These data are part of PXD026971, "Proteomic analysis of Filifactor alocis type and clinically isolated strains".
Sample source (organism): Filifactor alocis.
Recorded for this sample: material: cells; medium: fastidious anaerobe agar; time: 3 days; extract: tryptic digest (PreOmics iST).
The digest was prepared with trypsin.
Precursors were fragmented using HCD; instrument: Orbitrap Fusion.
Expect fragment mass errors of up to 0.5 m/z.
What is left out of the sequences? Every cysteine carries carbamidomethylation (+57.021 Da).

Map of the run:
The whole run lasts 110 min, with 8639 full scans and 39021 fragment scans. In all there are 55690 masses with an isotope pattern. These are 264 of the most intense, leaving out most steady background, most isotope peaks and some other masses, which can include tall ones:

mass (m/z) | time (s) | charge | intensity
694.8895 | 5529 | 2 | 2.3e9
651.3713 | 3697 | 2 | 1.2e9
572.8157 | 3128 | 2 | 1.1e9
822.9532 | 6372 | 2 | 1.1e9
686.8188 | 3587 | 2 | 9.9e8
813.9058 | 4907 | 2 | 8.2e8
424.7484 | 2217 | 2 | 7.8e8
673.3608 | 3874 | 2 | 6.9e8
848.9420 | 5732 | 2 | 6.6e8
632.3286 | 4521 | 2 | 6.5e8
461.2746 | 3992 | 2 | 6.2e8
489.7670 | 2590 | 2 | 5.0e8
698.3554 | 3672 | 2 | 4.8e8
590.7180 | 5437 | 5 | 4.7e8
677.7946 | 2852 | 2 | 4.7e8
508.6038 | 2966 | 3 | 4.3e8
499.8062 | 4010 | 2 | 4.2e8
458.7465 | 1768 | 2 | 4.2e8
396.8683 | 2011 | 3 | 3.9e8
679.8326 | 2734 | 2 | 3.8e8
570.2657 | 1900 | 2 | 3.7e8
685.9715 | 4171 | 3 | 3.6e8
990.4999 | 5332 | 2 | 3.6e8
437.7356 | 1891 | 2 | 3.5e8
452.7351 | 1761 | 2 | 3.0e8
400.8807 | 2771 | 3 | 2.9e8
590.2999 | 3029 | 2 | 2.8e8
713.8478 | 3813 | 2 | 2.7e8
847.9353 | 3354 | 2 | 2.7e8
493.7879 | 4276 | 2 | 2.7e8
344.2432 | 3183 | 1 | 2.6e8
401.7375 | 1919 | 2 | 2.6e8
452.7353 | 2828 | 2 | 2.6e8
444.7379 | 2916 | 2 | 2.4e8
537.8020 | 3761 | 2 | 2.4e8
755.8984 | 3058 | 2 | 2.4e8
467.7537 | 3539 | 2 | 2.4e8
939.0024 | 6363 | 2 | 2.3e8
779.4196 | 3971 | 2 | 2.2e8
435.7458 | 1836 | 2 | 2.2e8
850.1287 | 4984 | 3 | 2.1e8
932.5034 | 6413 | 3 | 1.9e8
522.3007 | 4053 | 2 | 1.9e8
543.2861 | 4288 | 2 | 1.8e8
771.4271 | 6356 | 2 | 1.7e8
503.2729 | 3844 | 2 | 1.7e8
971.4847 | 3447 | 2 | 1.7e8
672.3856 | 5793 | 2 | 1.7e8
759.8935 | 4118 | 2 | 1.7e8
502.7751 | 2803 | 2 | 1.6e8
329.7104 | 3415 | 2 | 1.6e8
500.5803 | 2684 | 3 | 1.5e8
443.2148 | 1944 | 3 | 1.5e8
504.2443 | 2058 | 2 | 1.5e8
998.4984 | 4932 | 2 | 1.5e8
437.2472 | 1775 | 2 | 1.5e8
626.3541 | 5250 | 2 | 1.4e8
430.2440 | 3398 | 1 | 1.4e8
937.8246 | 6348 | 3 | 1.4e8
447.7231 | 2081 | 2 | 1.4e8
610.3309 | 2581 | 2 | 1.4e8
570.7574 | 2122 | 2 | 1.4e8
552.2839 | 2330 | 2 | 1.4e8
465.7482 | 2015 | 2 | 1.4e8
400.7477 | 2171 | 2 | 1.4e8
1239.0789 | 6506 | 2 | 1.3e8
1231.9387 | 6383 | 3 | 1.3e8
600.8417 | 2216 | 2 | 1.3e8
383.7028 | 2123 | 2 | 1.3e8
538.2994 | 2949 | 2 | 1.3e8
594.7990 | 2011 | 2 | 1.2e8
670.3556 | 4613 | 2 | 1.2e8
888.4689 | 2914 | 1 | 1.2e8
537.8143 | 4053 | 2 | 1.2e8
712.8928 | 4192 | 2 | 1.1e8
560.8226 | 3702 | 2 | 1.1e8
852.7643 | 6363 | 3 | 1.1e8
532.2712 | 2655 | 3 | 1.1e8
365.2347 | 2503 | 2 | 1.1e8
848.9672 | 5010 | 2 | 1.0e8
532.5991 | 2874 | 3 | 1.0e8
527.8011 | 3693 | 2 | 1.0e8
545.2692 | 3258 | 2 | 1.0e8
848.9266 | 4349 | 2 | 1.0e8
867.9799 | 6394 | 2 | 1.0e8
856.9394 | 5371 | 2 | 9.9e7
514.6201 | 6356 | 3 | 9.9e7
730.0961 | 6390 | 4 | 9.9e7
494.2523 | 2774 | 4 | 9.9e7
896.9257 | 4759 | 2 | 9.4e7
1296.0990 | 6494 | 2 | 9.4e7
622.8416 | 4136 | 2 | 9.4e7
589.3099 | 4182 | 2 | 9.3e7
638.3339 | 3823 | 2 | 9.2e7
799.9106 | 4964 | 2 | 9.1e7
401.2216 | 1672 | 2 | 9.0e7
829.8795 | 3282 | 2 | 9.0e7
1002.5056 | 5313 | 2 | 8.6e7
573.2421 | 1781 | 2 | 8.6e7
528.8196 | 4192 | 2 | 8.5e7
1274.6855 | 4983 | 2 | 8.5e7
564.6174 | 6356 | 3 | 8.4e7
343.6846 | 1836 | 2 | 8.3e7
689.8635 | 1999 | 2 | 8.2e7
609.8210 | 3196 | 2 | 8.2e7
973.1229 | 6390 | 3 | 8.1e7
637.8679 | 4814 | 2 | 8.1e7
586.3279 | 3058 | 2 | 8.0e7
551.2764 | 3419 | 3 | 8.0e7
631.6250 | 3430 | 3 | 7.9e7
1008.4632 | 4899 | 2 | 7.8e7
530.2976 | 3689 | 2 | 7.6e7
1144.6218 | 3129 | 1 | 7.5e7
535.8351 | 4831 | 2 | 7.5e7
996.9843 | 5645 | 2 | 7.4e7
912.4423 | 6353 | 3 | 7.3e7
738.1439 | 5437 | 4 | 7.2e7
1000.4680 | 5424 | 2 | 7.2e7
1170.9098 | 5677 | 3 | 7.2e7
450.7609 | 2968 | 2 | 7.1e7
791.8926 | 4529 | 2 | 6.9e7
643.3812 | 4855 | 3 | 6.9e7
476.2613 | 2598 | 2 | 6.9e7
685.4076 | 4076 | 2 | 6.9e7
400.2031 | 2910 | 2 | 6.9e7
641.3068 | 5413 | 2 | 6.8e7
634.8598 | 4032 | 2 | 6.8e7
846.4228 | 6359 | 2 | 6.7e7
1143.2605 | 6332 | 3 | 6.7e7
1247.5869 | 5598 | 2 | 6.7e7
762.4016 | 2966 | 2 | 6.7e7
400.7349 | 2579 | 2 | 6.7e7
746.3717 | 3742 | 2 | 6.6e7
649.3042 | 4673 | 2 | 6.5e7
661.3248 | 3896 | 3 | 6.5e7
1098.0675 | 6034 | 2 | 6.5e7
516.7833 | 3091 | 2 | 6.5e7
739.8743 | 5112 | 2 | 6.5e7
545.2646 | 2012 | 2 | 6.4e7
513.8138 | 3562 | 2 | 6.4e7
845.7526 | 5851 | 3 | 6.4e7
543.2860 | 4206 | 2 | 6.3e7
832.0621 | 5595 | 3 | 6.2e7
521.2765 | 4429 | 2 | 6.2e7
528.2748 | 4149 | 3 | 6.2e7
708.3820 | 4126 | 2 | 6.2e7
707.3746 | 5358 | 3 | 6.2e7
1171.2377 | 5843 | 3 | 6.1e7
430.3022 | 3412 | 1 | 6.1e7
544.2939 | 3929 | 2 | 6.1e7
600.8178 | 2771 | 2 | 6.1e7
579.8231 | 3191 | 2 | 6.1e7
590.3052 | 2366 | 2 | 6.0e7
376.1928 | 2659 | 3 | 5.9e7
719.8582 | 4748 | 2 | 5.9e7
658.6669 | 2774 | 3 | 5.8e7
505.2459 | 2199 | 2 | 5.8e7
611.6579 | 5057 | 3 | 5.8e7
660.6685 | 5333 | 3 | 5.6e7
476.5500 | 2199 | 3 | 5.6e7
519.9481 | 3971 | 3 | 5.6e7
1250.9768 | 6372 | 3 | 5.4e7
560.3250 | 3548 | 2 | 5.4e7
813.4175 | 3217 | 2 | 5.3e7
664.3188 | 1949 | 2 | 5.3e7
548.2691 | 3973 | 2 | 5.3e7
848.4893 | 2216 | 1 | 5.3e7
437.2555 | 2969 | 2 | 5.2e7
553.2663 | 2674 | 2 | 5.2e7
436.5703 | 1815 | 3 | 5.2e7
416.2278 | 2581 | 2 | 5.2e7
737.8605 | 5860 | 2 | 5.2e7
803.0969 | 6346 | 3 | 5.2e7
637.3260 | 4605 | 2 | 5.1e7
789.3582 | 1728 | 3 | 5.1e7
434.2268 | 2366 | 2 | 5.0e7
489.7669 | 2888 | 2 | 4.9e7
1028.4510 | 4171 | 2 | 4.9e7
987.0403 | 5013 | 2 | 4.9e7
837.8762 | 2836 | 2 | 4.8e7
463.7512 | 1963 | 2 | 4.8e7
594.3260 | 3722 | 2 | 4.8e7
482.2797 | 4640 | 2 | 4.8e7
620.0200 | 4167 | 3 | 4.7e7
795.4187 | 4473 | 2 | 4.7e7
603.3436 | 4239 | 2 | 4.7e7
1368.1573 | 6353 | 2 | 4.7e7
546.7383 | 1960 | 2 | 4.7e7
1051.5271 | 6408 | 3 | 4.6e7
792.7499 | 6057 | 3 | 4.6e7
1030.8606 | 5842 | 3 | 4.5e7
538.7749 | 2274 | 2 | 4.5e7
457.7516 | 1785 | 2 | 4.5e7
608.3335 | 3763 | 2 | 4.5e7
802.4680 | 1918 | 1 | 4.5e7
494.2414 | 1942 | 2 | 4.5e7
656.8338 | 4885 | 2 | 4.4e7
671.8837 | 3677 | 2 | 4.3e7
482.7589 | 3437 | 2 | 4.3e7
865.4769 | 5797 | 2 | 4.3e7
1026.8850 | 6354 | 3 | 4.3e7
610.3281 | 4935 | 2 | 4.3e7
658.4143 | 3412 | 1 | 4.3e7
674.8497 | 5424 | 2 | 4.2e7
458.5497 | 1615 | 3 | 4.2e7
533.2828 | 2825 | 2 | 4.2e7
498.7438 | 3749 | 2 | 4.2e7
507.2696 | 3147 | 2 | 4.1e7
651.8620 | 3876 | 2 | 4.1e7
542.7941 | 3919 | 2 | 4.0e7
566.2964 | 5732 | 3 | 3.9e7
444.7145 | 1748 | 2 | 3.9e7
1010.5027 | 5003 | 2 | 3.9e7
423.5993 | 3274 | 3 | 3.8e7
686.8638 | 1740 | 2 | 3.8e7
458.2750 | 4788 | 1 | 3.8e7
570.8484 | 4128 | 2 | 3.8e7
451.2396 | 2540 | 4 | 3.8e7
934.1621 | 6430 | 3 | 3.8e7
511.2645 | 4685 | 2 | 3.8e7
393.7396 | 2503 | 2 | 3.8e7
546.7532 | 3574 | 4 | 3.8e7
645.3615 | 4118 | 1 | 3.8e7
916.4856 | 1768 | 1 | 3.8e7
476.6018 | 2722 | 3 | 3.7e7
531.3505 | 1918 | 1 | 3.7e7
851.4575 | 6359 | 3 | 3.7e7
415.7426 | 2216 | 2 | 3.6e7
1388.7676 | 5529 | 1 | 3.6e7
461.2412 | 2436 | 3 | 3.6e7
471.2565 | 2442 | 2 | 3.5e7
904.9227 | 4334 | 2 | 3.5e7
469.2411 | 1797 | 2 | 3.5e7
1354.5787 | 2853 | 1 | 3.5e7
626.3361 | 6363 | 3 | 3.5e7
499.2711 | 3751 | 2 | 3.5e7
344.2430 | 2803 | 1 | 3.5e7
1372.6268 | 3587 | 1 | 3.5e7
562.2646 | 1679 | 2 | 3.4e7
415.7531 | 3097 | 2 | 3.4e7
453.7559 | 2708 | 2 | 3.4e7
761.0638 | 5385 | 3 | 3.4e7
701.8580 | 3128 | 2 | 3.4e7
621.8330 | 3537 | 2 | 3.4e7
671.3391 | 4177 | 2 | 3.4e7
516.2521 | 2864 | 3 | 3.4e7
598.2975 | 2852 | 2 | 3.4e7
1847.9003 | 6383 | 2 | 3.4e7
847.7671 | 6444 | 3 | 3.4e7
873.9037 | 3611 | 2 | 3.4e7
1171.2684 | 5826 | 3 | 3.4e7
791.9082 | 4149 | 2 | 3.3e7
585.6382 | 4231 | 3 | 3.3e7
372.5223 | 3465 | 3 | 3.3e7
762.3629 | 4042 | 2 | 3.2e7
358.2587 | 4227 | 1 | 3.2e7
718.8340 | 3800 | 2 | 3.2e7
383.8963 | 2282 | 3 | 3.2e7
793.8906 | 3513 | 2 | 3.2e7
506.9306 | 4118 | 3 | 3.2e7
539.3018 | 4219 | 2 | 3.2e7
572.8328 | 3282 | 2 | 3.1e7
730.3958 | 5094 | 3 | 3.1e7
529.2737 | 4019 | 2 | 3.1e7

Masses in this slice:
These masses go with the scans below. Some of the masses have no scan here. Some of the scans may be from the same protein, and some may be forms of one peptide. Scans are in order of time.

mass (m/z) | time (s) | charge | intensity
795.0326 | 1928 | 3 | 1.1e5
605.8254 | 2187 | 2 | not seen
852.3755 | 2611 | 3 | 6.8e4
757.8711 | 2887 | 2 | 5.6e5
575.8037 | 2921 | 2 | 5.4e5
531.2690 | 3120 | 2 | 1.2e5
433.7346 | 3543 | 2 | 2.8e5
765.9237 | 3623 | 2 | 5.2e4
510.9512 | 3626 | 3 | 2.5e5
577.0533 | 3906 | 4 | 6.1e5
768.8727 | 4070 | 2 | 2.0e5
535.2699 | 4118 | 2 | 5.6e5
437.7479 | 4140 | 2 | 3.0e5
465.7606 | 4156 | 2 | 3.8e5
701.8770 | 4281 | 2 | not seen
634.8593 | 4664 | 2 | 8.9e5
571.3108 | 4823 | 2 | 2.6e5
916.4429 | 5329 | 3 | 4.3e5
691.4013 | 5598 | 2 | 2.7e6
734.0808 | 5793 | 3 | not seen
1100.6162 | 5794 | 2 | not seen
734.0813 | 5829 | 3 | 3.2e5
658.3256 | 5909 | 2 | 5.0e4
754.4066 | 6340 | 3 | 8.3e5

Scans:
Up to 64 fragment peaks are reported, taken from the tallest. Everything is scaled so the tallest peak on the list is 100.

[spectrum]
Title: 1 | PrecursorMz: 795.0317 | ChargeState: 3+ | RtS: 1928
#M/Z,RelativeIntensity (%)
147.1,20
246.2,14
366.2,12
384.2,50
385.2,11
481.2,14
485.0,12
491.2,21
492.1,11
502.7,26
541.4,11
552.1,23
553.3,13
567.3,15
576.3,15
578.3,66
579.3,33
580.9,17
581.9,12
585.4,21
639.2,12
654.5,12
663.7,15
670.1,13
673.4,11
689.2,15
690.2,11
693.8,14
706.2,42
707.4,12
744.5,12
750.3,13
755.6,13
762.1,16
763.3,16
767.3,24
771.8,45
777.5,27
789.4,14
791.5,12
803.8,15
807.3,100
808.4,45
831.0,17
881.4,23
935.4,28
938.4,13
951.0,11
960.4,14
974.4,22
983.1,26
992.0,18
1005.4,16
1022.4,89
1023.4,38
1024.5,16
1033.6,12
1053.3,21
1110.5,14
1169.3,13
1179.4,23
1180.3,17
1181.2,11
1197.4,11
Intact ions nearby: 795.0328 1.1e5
Labelled peaks: -
Assignment: no reliable match

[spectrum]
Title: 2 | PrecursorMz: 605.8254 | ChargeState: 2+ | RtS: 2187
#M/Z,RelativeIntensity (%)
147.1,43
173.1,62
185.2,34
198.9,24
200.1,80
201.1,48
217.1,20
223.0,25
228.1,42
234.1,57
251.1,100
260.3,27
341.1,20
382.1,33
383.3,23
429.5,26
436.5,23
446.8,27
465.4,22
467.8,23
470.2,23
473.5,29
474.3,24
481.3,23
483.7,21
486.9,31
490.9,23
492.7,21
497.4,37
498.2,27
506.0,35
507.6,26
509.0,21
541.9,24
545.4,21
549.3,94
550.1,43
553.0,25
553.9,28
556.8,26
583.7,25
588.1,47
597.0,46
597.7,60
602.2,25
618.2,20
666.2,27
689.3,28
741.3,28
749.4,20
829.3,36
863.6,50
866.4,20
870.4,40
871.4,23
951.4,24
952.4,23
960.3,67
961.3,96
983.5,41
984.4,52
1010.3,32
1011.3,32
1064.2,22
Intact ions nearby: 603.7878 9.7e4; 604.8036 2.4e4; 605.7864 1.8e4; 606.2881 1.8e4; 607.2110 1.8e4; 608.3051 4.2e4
Labelled peaks: 147.1 (y1) | 200.1 (a2) | 228.1 (b2) | 260.3 (y2) | 341.1 (b3) | 470.2 (b4) | 597.0 (precursor-H2O 2+) | 741.3 (y6) | 870.4 (y7) | 871.4 (y7 M+1) | 951.4 (b8) | 983.5 (y8)
Assignment: NLLEHSQELK
Confidence in the match: 70%
From: Metallo-beta-lactamase domain protein (HMPREF0389_01459, D6GTM1), if the peptide is right

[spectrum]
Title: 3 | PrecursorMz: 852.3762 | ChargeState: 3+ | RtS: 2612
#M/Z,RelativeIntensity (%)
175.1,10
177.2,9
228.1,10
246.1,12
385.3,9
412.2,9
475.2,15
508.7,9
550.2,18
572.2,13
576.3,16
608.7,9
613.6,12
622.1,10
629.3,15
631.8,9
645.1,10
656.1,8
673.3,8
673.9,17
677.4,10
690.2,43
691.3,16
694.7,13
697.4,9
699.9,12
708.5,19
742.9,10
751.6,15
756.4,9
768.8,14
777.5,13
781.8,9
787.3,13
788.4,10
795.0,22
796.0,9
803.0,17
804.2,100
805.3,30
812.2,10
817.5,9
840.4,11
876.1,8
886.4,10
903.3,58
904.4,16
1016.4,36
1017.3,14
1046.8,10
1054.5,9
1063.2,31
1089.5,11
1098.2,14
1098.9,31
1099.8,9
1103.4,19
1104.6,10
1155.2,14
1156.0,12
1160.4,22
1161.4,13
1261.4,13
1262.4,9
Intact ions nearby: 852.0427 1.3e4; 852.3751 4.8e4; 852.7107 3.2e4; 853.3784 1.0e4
Labelled peaks: -
Assignment: no reliable match

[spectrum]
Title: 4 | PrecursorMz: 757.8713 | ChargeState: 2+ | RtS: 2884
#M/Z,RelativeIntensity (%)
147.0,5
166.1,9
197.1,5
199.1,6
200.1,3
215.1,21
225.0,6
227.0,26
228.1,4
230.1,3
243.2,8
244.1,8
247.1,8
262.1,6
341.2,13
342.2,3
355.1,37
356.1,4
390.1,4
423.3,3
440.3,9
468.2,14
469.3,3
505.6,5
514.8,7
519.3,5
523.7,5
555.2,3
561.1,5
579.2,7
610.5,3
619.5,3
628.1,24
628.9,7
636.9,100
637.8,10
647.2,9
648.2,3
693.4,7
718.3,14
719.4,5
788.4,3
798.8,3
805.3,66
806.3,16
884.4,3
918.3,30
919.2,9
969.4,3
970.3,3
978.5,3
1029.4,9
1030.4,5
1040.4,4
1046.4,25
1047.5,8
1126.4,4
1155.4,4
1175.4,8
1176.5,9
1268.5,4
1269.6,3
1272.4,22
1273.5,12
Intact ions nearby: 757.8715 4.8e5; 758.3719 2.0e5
Labelled peaks: 147.0 (y1) | 215.1 (a2) | 225.0 (b2-H2O) | 243.2 (b2) | 262.1 (y2) | 390.1 (y3) | 519.3 (y4) | 523.7 (y9 2+) | 579.2 (b5-H2O) | 636.9 (y11 2+) | 647.2 (y5) | 648.2 (y5 M+1) | 718.3 (y6) | 719.4 (y6 M+1) | 805.3 (y7) | 806.3 (y7 M+1) | 918.3 (y8) | 919.2 (y8 M+1) | 978.5 (b9-H2O) | 1029.4 (y9-NH3) | 1030.4 (y9-NH3 M+1) | 1046.4 (y9) | 1047.5 (y9 M+1) | 1175.4 (y10) | 1272.4 (y11) | 1273.5 (y11 M+1)
Assignment: ELPEQLSAQEQDK
Confidence in the match: 99%
From: DNA-directed DNA polymerase (dnaX, D6GTJ7)

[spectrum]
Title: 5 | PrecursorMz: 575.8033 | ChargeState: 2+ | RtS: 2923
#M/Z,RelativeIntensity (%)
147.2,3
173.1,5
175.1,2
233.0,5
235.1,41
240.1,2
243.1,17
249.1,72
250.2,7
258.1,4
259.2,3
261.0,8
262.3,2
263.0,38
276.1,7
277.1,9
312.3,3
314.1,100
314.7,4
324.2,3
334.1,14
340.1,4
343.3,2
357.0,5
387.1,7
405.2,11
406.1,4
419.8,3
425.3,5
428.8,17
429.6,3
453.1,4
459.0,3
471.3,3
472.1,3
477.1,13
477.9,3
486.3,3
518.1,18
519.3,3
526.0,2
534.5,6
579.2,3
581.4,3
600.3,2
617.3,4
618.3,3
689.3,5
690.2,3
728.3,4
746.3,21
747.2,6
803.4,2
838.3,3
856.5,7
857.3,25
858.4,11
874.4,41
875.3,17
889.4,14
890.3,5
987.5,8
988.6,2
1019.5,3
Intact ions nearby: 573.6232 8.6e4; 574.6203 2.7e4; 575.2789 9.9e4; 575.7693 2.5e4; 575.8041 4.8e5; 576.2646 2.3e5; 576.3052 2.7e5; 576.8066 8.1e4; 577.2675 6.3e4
Labelled peaks: 147.2 (y1) | 249.1 (a2) | 258.1 (y2-H2O) | 276.1 (y2) | 277.1 (b2) | 405.2 (y3 or b3) | 428.8 (y7-H2O 2+) | 518.1 (y4) | 519.3 (y4 M+1) | 600.3 (y5-NH3) | 617.3 (y5) | 746.3 (y6 or b6) | 856.5 (y7-H2O) | 857.3 (b7-H2O or y7-NH3) | 874.4 (y7) | 987.5 (y8) | 988.6 (y8 M+1)
Assignment: YIQEVIEEK
Confidence in the match: 99%
From: V-type ATP synthase subunit D (atpD, D6GT65)

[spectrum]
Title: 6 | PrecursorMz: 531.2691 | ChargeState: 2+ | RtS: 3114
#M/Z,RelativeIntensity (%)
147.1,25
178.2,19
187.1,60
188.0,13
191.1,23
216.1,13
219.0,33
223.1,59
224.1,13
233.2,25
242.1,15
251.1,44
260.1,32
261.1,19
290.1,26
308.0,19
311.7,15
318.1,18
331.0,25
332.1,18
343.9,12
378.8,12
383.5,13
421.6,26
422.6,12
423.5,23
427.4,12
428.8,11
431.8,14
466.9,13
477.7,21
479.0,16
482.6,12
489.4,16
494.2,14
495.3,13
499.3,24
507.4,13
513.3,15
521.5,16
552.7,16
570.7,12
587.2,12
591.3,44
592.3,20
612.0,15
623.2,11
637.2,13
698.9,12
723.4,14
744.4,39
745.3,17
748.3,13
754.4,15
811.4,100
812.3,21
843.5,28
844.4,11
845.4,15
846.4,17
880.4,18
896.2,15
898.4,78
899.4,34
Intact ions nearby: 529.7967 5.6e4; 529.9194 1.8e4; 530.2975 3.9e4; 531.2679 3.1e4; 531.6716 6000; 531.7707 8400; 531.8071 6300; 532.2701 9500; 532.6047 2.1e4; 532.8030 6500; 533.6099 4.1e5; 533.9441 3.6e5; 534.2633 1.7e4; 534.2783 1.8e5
Labelled peaks: 147.1 (y1) | 223.1 (a2) | 251.1 (b2) | 260.1 (y2) | 290.1 (b3-H2O) | 308.0 (b3) | 331.0 (y3) | 494.2 (y4) | 591.3 (y5) | 592.3 (y5 M+1) | 754.4 (y6) | 811.4 (y7) | 812.3 (y7 M+1) | 880.4 (y8-H2O) | 898.4 (y8) | 899.4 (y8 M+1)
Assignment: YSGYPYALK
Confidence in the match: 99%
From: Metallo-beta-lactamase domain protein (HMPREF0389_01459, D6GTM1)

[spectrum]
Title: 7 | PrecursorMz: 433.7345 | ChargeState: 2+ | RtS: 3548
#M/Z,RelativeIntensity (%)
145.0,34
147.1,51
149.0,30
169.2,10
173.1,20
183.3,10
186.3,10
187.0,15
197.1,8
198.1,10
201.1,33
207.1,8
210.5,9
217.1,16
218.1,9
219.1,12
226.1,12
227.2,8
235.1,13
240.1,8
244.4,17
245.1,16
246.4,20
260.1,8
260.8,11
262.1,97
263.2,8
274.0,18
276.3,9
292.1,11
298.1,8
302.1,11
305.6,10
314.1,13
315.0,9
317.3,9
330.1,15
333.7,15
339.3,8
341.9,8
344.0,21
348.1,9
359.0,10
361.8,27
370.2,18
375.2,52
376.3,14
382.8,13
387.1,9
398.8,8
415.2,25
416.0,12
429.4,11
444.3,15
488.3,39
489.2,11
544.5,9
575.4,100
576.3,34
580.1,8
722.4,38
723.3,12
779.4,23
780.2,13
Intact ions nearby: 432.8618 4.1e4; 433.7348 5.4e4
Labelled peaks: 145.0 (b2) | 147.1 (y1) | 262.1 (y2) | 274.0 (b3-H2O) | 292.1 (b3) | 361.8 (y6 2+) | 375.2 (y3) | 376.3 (y3 M+1) | 488.3 (y4) | 489.2 (y4 M+1) | 575.4 (y5) | 576.3 (y5 M+1) | 722.4 (y6) | 723.3 (y6 M+1) | 779.4 (y7) | 780.2 (y7 M+1)
Assignment: SGFSLLDK
Confidence in the match: 99%
From: V-type ATP synthase subunit D (atpD, D6GT65)

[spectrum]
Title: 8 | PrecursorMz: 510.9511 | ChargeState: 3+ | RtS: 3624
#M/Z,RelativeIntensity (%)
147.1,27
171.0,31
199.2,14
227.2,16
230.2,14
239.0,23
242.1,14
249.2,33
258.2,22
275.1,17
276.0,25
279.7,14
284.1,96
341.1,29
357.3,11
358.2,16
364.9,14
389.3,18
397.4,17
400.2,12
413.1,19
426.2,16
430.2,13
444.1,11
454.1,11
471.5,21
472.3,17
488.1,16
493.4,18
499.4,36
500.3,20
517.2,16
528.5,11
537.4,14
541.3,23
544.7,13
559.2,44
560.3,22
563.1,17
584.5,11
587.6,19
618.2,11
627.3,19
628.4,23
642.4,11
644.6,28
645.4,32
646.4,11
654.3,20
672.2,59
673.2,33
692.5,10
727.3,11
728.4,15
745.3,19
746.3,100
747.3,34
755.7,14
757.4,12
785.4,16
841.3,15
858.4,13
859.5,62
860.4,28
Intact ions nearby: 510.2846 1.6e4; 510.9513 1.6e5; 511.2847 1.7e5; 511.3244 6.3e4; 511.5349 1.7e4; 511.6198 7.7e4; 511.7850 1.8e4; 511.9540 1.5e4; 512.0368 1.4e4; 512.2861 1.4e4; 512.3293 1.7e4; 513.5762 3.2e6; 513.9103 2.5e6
Labelled peaks: 147.1 (y1) | 242.1 (b2) | 276.0 (y2) | 389.3 (y3) | 430.2 (y7 2+) | 517.2 (y4) | 559.2 (b5) | 627.3 (y5-H2O) | 628.4 (b11 2+) | 645.4 (y5 or y11 2+) | 654.3 (b6-H2O) | 672.2 (b6) | 673.2 (b6 M+1) | 746.3 (y6) | 747.3 (y6 M+1) | 785.4 (b7) | 859.5 (y7) | 860.4 (y7 M+1)
Assignment: KIDDSILTQQLEK
Confidence in the match: 99%
From: DNA-directed DNA polymerase (dnaX, D6GTJ7)

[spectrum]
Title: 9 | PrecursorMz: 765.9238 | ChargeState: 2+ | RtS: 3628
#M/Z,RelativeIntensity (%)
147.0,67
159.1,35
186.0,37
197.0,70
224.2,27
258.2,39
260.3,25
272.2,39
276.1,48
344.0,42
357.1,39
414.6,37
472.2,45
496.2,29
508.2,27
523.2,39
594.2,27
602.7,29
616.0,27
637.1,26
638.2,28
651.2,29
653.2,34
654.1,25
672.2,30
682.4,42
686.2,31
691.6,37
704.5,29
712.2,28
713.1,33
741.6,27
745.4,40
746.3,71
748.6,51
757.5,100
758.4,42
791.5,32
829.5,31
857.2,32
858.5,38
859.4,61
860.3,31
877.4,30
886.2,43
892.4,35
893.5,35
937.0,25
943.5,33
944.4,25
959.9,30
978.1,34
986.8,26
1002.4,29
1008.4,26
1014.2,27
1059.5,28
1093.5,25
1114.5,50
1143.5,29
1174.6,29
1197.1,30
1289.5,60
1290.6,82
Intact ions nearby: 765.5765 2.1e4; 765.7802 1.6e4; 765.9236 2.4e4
Same neutral mass as scan 8, at another charge and at about the same time. Recurring here: scan 8's b6, y1, y2, y6 and y7.
Labelled peaks: 147.0 (y1) | 224.2 (b2-H2O) | 276.1 (y2) | 357.1 (b3) | 472.2 (b4) | 672.2 (b6) | 746.3 (y6) | 859.4 (y7) | 860.3 (y7 M+1) | 1059.5 (y9) | 1174.6 (y10) | 1289.5 (y11)
Assignment: KIDDSILTQQLEK
Confidence in the match: 99%
From: DNA-directed DNA polymerase (dnaX, D6GTJ7)

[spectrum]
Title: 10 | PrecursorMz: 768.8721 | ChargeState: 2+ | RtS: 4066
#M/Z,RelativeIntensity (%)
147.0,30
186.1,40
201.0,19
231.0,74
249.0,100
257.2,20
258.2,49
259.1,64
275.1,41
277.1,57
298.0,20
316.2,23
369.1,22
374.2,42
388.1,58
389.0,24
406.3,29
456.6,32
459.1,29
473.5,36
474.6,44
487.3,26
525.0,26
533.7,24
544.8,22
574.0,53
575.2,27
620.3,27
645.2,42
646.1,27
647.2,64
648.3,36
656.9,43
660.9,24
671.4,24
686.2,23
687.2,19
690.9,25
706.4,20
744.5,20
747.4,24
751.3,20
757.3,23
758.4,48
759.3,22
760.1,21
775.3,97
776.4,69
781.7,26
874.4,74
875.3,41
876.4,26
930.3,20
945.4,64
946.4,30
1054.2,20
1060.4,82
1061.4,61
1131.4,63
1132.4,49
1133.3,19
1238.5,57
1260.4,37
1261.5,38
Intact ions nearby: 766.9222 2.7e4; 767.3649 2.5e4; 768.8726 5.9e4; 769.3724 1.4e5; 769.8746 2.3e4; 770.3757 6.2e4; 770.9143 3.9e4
Labelled peaks: 147.0 (y1) | 249.0 (a2) | 257.2 (y2-H2O) | 259.1 (b2-H2O) | 275.1 (y2) | 277.1 (b2) | 374.2 (y3) | 388.1 (b3-H2O or y6 2+) | 406.3 (b3) | 459.1 (b4-H2O) | 473.5 (y8 2+) | 487.3 (y4) | 645.2 (b6-H2O) | 647.2 (y5) | 757.3 (y6-H2O) | 775.3 (y6) | 874.4 (y7) | 875.3 (y7 M+1) | 945.4 (y8) | 946.4 (y8 M+1) | 1060.4 (y9) | 1061.4 (y9 M+1) | 1131.4 (y10) | 1132.4 (y10 M+1) | 1260.4 (y11)
Assignment: EFEADAVQCIVQK
Confidence in the match: 99%
From: DNA-directed DNA polymerase (dnaX, D6GTJ7)

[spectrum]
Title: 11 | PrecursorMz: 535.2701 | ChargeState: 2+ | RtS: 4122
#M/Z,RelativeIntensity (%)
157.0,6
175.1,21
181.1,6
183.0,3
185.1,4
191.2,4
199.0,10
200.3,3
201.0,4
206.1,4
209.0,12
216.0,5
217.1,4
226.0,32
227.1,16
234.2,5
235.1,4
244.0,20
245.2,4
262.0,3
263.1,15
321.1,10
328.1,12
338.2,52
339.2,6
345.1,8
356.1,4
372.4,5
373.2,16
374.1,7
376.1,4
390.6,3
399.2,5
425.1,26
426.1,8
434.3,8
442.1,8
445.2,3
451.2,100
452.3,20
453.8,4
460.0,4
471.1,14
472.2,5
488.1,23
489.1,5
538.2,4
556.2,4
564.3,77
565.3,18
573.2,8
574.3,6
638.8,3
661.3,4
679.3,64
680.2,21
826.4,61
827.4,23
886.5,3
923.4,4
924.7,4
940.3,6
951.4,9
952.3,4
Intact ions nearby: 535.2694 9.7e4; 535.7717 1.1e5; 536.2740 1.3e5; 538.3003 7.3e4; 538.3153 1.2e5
Labelled peaks: 157.0 (y1-H2O) | 175.1 (y1) | 216.0 (a2) | 226.0 (b2-H2O) | 244.0 (b2) | 321.1 (y2-NH3) | 338.2 (y2) | 373.2 (b3-H2O) | 434.3 (y3-NH3) | 451.2 (y3) | 452.3 (y3 M+1) | 471.1 (y7 2+) | 488.1 (b4-H2O) | 564.3 (y4) | 565.3 (y4 M+1) | 661.3 (y5-H2O) | 679.3 (y5) | 680.2 (y5 M+1) | 826.4 (y6) | 827.4 (y6 M+1) | 923.4 (y7-NH3)
Assignment: ENFDILYR
Confidence in the match: 99%
From: V-type ATP synthase subunit D (atpD, D6GT65)

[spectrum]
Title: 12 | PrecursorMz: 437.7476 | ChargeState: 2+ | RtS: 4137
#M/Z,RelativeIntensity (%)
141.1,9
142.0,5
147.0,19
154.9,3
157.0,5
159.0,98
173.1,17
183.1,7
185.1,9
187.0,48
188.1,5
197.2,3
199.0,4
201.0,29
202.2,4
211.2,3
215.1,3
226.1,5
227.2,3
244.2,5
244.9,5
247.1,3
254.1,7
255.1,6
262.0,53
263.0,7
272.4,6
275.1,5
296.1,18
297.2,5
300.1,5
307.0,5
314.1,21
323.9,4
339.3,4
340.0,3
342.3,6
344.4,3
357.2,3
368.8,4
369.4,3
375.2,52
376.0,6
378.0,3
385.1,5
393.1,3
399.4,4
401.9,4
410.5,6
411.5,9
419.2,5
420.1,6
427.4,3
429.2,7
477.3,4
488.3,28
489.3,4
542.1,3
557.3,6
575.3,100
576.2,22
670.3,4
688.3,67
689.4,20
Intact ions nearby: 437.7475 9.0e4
Labelled peaks: 147.0 (y1) | 159.0 (a2) | 187.0 (b2) | 262.0 (y2) | 300.1 (b3) | 357.2 (y3-H2O) | 375.2 (y3) | 488.3 (y4) | 489.3 (y4 M+1) | 557.3 (y5-H2O) | 575.3 (y5) | 576.2 (y5 M+1) | 670.3 (y6-H2O) | 688.3 (y6) | 689.4 (y6 M+1)
Assignment: DALSLLDK
Confidence in the match: 99%
From: DNA-directed DNA polymerase (dnaX, D6GTJ7)

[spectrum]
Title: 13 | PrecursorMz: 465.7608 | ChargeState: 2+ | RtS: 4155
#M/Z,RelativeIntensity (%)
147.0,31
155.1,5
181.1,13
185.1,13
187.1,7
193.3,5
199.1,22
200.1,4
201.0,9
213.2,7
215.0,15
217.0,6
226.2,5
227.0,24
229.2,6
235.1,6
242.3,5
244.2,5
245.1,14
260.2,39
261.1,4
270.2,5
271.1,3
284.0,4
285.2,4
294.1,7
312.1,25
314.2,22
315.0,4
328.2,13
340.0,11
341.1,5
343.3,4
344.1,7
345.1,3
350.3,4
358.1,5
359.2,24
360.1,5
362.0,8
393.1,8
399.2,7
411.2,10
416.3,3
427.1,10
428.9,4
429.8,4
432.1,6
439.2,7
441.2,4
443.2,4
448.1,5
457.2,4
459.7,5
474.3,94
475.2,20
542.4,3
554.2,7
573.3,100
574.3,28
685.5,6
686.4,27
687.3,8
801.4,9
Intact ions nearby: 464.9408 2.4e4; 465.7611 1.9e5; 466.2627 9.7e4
Labelled peaks: 147.0 (y1) | 217.0 (a2) | 227.0 (b2-H2O) | 245.1 (b2) | 260.2 (y2) | 340.0 (b3-H2O) | 358.1 (b3) | 359.2 (y3) | 360.1 (y3 M+1) | 439.2 (b4-H2O) | 474.3 (y4) | 475.2 (y4 M+1) | 554.2 (b5-H2O) | 573.3 (y5) | 574.3 (y5 M+1) | 686.4 (y6) | 687.3 (y6 M+1) | 801.4 (y7)
Assignment: EDIVDVLK
Confidence in the match: 99%
From: DNA-directed DNA polymerase (dnaX, D6GTJ7)

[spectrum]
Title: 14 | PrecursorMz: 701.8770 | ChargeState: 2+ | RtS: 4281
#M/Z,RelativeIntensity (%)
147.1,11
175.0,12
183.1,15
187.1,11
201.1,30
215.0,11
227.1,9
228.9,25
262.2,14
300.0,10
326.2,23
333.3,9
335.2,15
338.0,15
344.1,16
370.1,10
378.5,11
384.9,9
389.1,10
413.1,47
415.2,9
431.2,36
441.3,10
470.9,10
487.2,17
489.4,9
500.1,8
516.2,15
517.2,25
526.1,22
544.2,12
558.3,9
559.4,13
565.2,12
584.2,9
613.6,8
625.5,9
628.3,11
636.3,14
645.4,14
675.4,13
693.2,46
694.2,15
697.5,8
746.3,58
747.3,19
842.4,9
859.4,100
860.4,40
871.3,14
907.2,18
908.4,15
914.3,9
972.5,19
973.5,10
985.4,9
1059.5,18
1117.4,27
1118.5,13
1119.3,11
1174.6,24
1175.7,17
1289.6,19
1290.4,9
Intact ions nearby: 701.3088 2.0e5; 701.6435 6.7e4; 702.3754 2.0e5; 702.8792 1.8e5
Against scan 8, the neutral mass is about 128.09 Da lighter. Shared peaks include scan 8's y1, y3, y4, y6 and y7. Shifted by that mass: that scan's b5 to 431.2 (b4 here), b6 to 544.2 (b5 here).
Labelled peaks: 147.1 (y1) | 201.1 (a2) | 228.9 (b2) | 344.1 (b3) | 389.1 (y3) | 413.1 (b4-H2O) | 431.2 (b4) | 500.1 (y4-NH3) | 516.2 (a5) | 517.2 (y4) | 526.1 (b5-H2O) | 544.2 (b5) | 645.4 (y5 or y11 2+) | 693.2 (precursor-H2O 2+) | 746.3 (y6) | 747.3 (y6 M+1) | 842.4 (y7-NH3) | 859.4 (y7) | 860.4 (y7 M+1) | 972.5 (y8) | 973.5 (y8 M+1) | 1059.5 (y9) | 1174.6 (y10) | 1175.7 (y10 M+1) | 1289.6 (y11) | 1290.4 (y11 M+1)
Assignment: IDDSILTQQLEK
Confidence in the match: 99%
From: DNA-directed DNA polymerase (dnaX, D6GTJ7)

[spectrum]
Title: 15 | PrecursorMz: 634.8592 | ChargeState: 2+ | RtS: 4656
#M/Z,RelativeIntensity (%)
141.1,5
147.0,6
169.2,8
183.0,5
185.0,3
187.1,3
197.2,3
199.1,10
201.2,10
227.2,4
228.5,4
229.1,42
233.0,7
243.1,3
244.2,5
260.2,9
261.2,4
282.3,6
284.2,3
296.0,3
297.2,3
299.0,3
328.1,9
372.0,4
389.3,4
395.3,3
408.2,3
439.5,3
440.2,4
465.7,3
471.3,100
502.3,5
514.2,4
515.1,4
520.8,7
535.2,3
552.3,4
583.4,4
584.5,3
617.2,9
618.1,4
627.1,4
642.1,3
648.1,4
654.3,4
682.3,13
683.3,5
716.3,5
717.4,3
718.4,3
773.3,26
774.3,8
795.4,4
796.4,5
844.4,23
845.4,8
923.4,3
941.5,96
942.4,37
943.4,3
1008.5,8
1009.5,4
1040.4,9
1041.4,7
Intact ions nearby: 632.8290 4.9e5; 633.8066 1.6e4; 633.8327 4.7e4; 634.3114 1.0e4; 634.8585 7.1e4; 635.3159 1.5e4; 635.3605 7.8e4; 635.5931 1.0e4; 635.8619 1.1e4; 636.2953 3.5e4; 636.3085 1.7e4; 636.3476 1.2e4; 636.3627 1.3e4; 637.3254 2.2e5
Labelled peaks: 147.0 (y1) | 201.2 (a2) | 229.1 (b2) | 243.1 (y2-NH3) | 260.2 (y2) | 328.1 (b3) | 389.3 (y3) | 471.3 (y9 2+) | 502.3 (y4) | 535.2 (b6-H2O) | 617.2 (y5) | 618.1 (y5 M+1) | 716.3 (y6) | 773.3 (y7) | 774.3 (y7 M+1) | 844.4 (y8) | 845.4 (y8 M+1) | 923.4 (y9-H2O) | 941.5 (y9) | 942.4 (y9 M+1) | 1009.5 (b10) | 1040.4 (y10) | 1041.4 (y10 M+1)
Assignment: LDVPAGVDIEIK
Confidence in the match: 99%
From: Small ribosomal subunit protein uS10 (rpsJ, D6GQ73)

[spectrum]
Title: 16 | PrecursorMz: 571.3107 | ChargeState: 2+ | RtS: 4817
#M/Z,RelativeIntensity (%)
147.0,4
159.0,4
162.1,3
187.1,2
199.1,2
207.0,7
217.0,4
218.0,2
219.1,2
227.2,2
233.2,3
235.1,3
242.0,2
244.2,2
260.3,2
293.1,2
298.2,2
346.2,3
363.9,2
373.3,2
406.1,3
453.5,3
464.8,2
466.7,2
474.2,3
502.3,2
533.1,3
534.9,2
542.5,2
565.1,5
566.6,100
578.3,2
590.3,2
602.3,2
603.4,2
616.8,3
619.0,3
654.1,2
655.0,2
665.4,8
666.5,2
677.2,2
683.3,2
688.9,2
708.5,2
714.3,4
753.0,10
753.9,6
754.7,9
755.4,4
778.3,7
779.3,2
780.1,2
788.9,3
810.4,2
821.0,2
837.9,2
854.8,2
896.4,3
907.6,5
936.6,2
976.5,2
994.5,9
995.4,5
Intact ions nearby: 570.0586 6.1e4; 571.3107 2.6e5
Labelled peaks: 147.0 (y1) | 207.0 (a2) | 217.0 (b2-H2O) | 235.1 (b2) | 346.2 (b3-H2O) | 363.9 (b3) | 373.3 (y3) | 665.4 (y5) | 666.5 (y5 M+1) | 778.3 (y6) | 779.3 (y6 M+1) | 907.6 (y7) | 976.5 (y8-H2O) | 994.5 (y8)
Assignment: FSEIYELLK
Confidence in the match: 99%
From: DNA-directed DNA polymerase (dnaX, D6GTJ7)

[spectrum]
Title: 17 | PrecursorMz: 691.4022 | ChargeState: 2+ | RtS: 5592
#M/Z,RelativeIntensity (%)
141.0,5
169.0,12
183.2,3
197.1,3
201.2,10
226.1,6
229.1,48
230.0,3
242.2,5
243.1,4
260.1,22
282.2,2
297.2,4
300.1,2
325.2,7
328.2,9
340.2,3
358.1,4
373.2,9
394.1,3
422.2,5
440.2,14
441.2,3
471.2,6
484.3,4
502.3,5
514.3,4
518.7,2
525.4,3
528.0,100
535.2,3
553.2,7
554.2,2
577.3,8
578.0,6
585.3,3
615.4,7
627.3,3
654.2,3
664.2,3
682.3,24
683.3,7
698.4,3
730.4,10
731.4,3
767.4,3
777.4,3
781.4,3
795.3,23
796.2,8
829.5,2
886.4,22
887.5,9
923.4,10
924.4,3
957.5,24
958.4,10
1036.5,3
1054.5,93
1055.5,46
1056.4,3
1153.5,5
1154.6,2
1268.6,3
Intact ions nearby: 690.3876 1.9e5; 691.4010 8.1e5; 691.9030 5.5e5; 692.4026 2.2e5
Against scan 15, the neutral mass is about 113.09 Da heavier. The peaks in common include scan 15's b2 and b3. Moved by the same mass: scan 15's y1 to 260.1 (y2 here), y2 to 373.2 (y3 here), y3 to 502.3 (y4 here), y4 to 615.4 (y5 here), y5 to 730.4 (y6 here).
Labelled peaks: 201.2 (a2) | 229.1 (b2) | 242.2 (y2-H2O) | 260.1 (y2) | 300.1 (a3) | 328.2 (b3) | 373.2 (y3) | 484.3 (y4-H2O) | 502.3 (y4) | 525.4 (a6) | 528.0 (y10 2+) | 535.2 (b6-H2O) | 553.2 (b6) | 554.2 (b6 M+1) | 577.3 (y11 2+) | 615.4 (y5) | 682.3 (precursor-H2O 2+) | 730.4 (y6) | 731.4 (y6 M+1) | 767.4 (b8) | 829.5 (y7) | 886.4 (y8) | 887.5 (y8 M+1) | 957.5 (y9) | 958.4 (y9 M+1) | 1036.5 (y10-H2O) | 1054.5 (y10) | 1055.5 (y10 M+1) | 1268.6 (y12)
Assignment: LDVPAGVDIEIKL
Confidence in the match: 99%
From: Small ribosomal subunit protein uS10 (rpsJ, D6GQ73)

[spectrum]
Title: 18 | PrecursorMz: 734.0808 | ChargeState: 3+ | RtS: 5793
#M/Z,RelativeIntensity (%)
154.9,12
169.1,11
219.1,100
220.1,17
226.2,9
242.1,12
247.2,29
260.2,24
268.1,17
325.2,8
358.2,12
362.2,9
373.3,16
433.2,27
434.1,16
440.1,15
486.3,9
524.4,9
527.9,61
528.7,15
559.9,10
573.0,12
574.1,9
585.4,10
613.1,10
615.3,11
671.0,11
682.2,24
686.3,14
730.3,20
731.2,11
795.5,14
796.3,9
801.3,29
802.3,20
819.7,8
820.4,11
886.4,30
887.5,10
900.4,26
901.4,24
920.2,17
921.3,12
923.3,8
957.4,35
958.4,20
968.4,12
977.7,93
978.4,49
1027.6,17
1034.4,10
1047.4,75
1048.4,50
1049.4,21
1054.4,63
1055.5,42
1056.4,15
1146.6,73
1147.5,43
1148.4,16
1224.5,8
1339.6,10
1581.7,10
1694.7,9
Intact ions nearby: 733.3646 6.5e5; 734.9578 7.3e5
Relative to scan 17, this peptide measures about 818.43 Da heavier. Shared peaks include scan 17's y2, y3, y5, y6, y8, y9, y10 and y10 2+. Shifted by that mass: scan 17's b2 to 1047.4 (b9 here), b3 to 1146.6 (b10 here).
Labelled peaks: 219.1 (a2) | 242.1 (y2-H2O) | 247.2 (b2) | 260.2 (y2) | 362.2 (b3) | 373.3 (y3) | 524.4 (b9 2+) | 527.9 (y10 2+) | 615.3 (y5) | 686.3 (b13 2+) | 730.3 (y6) | 731.2 (y6 M+1) | 801.3 (b7-H2O) | 820.4 (y15 2+) | 886.4 (y8) | 887.5 (y8 M+1) | 920.2 (y17 2+) | 957.4 (y9) | 958.4 (y9 M+1) | 968.4 (y18-H2O 2+) | 977.7 (y18 2+) | 1047.4 (b9) | 1048.4 (b9 M+1) | 1054.4 (y10) | 1055.5 (y10 M+1) | 1146.6 (b10) | 1147.5 (b10 M+1)
Assignment: FVDSLTRLDVPAGVDIEIKL
Confidence in the match: 99%
From: Small ribosomal subunit protein uS10 (rpsJ, D6GQ73)

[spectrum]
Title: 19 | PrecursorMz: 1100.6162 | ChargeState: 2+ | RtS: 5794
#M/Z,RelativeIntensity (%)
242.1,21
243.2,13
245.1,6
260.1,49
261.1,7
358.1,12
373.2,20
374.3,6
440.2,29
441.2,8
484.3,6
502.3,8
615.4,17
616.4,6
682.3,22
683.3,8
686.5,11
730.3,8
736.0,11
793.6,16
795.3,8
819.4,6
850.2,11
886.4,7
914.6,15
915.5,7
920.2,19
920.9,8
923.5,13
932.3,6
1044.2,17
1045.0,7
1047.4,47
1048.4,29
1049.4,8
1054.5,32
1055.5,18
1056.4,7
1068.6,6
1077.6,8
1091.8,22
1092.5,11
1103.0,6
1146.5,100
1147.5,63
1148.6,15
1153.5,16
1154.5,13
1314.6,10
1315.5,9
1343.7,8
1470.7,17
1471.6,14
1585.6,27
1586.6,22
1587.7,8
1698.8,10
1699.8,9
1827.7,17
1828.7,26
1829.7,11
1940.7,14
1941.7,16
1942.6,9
Same neutral mass as scan 18, in a different charge state and at about the same time. The peaks in common include scan 18's b13 2+, y2, y3, y5, y6, y8, y10 and y17 2+.
Labelled peaks: 242.1 (y2-H2O) | 260.1 (y2) | 373.2 (y3) | 374.3 (y3 M+1) | 484.3 (y4-H2O) | 502.3 (y4) | 615.4 (y5) | 616.4 (y5 M+1) | 682.3 (y13-H2O 2+) | 686.5 (b13 2+) | 730.3 (y6) | 736.0 (b14 2+) | 793.6 (b15 2+) | 819.4 (b7) | 886.4 (y8) | 914.6 (b17 2+) | 920.2 (y17 2+) | 932.3 (b8) | 1047.4 (b9) | 1048.4 (b9 M+1) | 1054.5 (y10) | 1055.5 (y10 M+1) | 1091.8 (precursor-H2O 2+) | 1146.5 (b10) | 1147.5 (b10 M+1) | 1153.5 (y11) | 1154.5 (y11 M+1) | 1314.6 (b12) | 1315.5 (b12 M+1) | 1343.7 (a13) | 1470.7 (b14) | 1471.6 (b14 M+1) | 1585.6 (b15) | 1586.6 (b15 M+1) | 1698.8 (b16) | 1699.8 (b16 M+1) | 1827.7 (b17)
Assignment: FVDSLTRLDVPAGVDIEIKL
Confidence in the match: 99%
From: Small ribosomal subunit protein uS10 (rpsJ, D6GQ73)

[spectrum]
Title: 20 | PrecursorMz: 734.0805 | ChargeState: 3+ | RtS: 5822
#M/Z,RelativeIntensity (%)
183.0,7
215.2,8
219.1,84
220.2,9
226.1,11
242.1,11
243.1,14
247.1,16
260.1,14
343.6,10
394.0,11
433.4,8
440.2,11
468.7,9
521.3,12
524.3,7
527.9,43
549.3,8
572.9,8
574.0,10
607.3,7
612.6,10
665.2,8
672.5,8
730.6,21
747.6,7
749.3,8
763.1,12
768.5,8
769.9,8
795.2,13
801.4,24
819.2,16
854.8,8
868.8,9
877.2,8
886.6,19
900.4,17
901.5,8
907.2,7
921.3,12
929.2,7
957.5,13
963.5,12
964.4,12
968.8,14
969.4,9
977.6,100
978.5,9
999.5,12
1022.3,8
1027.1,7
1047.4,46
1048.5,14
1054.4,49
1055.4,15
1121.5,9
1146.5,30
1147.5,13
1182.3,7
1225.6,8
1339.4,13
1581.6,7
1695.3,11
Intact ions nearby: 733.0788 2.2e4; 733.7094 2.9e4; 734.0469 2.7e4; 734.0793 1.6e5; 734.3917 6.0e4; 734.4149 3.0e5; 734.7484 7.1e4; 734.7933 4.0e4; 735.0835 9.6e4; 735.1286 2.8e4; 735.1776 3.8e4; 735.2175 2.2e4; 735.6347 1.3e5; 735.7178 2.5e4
The same precursor as scan 18 and at about the same time. The peaks in common include that scan's b9 2+, b10, y2, y8, y9, y10, y10 2+ and y18 2+.
Labelled peaks: 219.1 (a2) | 242.1 (y2-H2O) | 243.1 (y2-NH3) | 247.1 (b2) | 260.1 (y2) | 524.3 (b9 2+) | 527.9 (y10 2+) | 574.0 (b10 2+) | 769.9 (y14 2+) | 801.4 (b7-H2O) | 886.6 (y8) | 957.5 (y9) | 977.6 (y18 2+) | 1027.1 (y19 2+) | 1047.4 (b9) | 1048.5 (b9 M+1) | 1054.4 (y10) | 1055.4 (y10 M+1) | 1146.5 (b10) | 1147.5 (b10 M+1) | 1225.6 (b11-H2O)
Assignment: FVDSLTRLDVPAGVDIEIKL
Confidence in the match: 99%
From: Small ribosomal subunit protein uS10 (rpsJ, D6GQ73)

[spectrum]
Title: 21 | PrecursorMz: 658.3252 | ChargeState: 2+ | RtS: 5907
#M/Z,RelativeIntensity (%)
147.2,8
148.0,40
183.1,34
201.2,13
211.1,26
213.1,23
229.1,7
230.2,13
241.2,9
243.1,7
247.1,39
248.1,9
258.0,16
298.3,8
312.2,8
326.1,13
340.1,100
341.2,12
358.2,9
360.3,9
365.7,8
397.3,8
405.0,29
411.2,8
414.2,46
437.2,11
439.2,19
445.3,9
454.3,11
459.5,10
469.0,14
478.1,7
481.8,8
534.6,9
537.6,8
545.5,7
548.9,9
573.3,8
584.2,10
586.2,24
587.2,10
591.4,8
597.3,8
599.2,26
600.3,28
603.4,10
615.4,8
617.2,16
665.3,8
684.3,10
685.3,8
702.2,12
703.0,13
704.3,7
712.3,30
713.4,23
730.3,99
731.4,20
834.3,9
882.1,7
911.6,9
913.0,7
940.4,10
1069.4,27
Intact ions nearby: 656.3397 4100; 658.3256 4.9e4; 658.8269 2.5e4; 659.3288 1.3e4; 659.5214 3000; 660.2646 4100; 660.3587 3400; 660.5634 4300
Labelled peaks: 148.0 (y1) | 229.1 (y2-H2O) | 247.1 (y2) | 258.0 (b2) | 405.0 (b3) | 586.2 (y5) | 587.2 (y5 M+1) | 599.2 (b5-H2O) | 617.2 (b5) | 712.3 (b6-H2O) | 730.3 (b6) | 731.4 (b6 M+1) | 940.4 (b8) | 1069.4 (b9)
Assignment: QEFPDIPLEVE
Confidence in the match: 99%
From: DNA-directed DNA polymerase (dnaX, D6GTJ7)

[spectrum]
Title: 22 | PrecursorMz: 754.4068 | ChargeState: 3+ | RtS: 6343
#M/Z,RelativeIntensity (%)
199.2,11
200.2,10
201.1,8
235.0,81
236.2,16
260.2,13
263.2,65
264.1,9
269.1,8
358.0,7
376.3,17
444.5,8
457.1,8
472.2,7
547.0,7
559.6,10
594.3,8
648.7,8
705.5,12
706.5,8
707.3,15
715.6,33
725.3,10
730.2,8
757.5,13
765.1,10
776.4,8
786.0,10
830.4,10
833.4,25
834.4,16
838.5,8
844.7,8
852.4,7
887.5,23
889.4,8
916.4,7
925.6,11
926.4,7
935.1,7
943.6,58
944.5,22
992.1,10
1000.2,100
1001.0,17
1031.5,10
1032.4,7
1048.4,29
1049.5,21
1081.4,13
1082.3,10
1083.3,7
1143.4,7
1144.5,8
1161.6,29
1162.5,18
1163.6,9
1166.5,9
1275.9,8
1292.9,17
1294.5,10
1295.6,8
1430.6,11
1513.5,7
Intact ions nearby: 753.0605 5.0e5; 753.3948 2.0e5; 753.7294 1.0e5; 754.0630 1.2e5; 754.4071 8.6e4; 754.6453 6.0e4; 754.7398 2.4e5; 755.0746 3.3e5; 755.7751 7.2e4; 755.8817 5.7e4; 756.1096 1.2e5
Labelled peaks: 235.0 (a2) | 260.2 (y2) | 263.2 (b2) | 376.3 (b3) | 705.5 (y6) | 715.6 (y13 2+) | 765.1 (y14 2+) | 776.4 (y7) | 833.4 (y8) | 834.4 (y8 M+1) | 852.4 (b15 2+) | 943.6 (y17 2+) | 1000.2 (y18 2+) | 1031.5 (y10-NH3) | 1032.4 (y10-NH3 M+1) | 1048.4 (y10) | 1049.5 (y10 M+1) | 1081.4 (y19 2+) | 1161.6 (y11) | 1162.5 (y11 M+1)
Assignment: VYIIDEVHMLSQGAFNALLK
Confidence in the match: 99%
From: DNA-directed DNA polymerase (dnaX, D6GTJ7)

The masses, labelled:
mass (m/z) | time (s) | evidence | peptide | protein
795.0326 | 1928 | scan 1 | no label | -
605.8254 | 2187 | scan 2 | NLLEHSQELK (uncertain) | Metallo-beta-lactamase domain protein (D6GTM1), if the peptide is right
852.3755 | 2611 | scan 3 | no label | -
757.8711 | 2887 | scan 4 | ELPEQLSAQEQDK | dnaX
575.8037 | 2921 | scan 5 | YIQEVIEEK | atpD
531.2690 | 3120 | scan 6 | YSGYPYALK | Metallo-beta-lactamase domain protein (D6GTM1)
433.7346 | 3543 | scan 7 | SGFSLLDK | atpD
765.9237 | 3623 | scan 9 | KIDDSILTQQLEK | dnaX
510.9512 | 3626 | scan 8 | KIDDSILTQQLEK | dnaX
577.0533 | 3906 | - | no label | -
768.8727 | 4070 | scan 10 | EFEADAVQCIVQK | dnaX
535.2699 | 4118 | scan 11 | ENFDILYR | atpD
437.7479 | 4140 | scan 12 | DALSLLDK | dnaX
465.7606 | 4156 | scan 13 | EDIVDVLK | dnaX
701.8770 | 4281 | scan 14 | IDDSILTQQLEK | dnaX
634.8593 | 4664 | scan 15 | LDVPAGVDIEIK | rpsJ
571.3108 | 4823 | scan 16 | FSEIYELLK | dnaX
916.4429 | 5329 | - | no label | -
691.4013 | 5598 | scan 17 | LDVPAGVDIEIKL | rpsJ
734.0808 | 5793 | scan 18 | FVDSLTRLDVPAGVDIEIKL | rpsJ
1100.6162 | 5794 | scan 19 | FVDSLTRLDVPAGVDIEIKL | rpsJ
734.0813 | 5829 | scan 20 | FVDSLTRLDVPAGVDIEIKL | rpsJ
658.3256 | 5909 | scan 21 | QEFPDIPLEVE | dnaX
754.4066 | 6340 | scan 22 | VYIIDEVHMLSQGAFNALLK | dnaX

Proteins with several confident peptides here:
- Scans 4, 8, 9, 10, 12, 13, 14, 16, 21 and 22: 9 peptides of DNA-directed DNA polymerase (dnaX, D6GTJ7). These scans cover residues 115-134, 170-182, 190-202, 209-216, 408-420, 428-436 and 515-533 of its 533 residues.
- Scans 5, 7 and 11: 3 peptides of V-type ATP synthase subunit D (atpD, D6GT65). These scans cover residues 24-31, 88-95 and 181-189 of its 212 residues.
- Scans 15, 17, 18, 19 and 20: 3 peptides of Small ribosomal subunit protein uS10 (rpsJ, D6GQ73). These scans cover residues 84-103 of its 103 residues.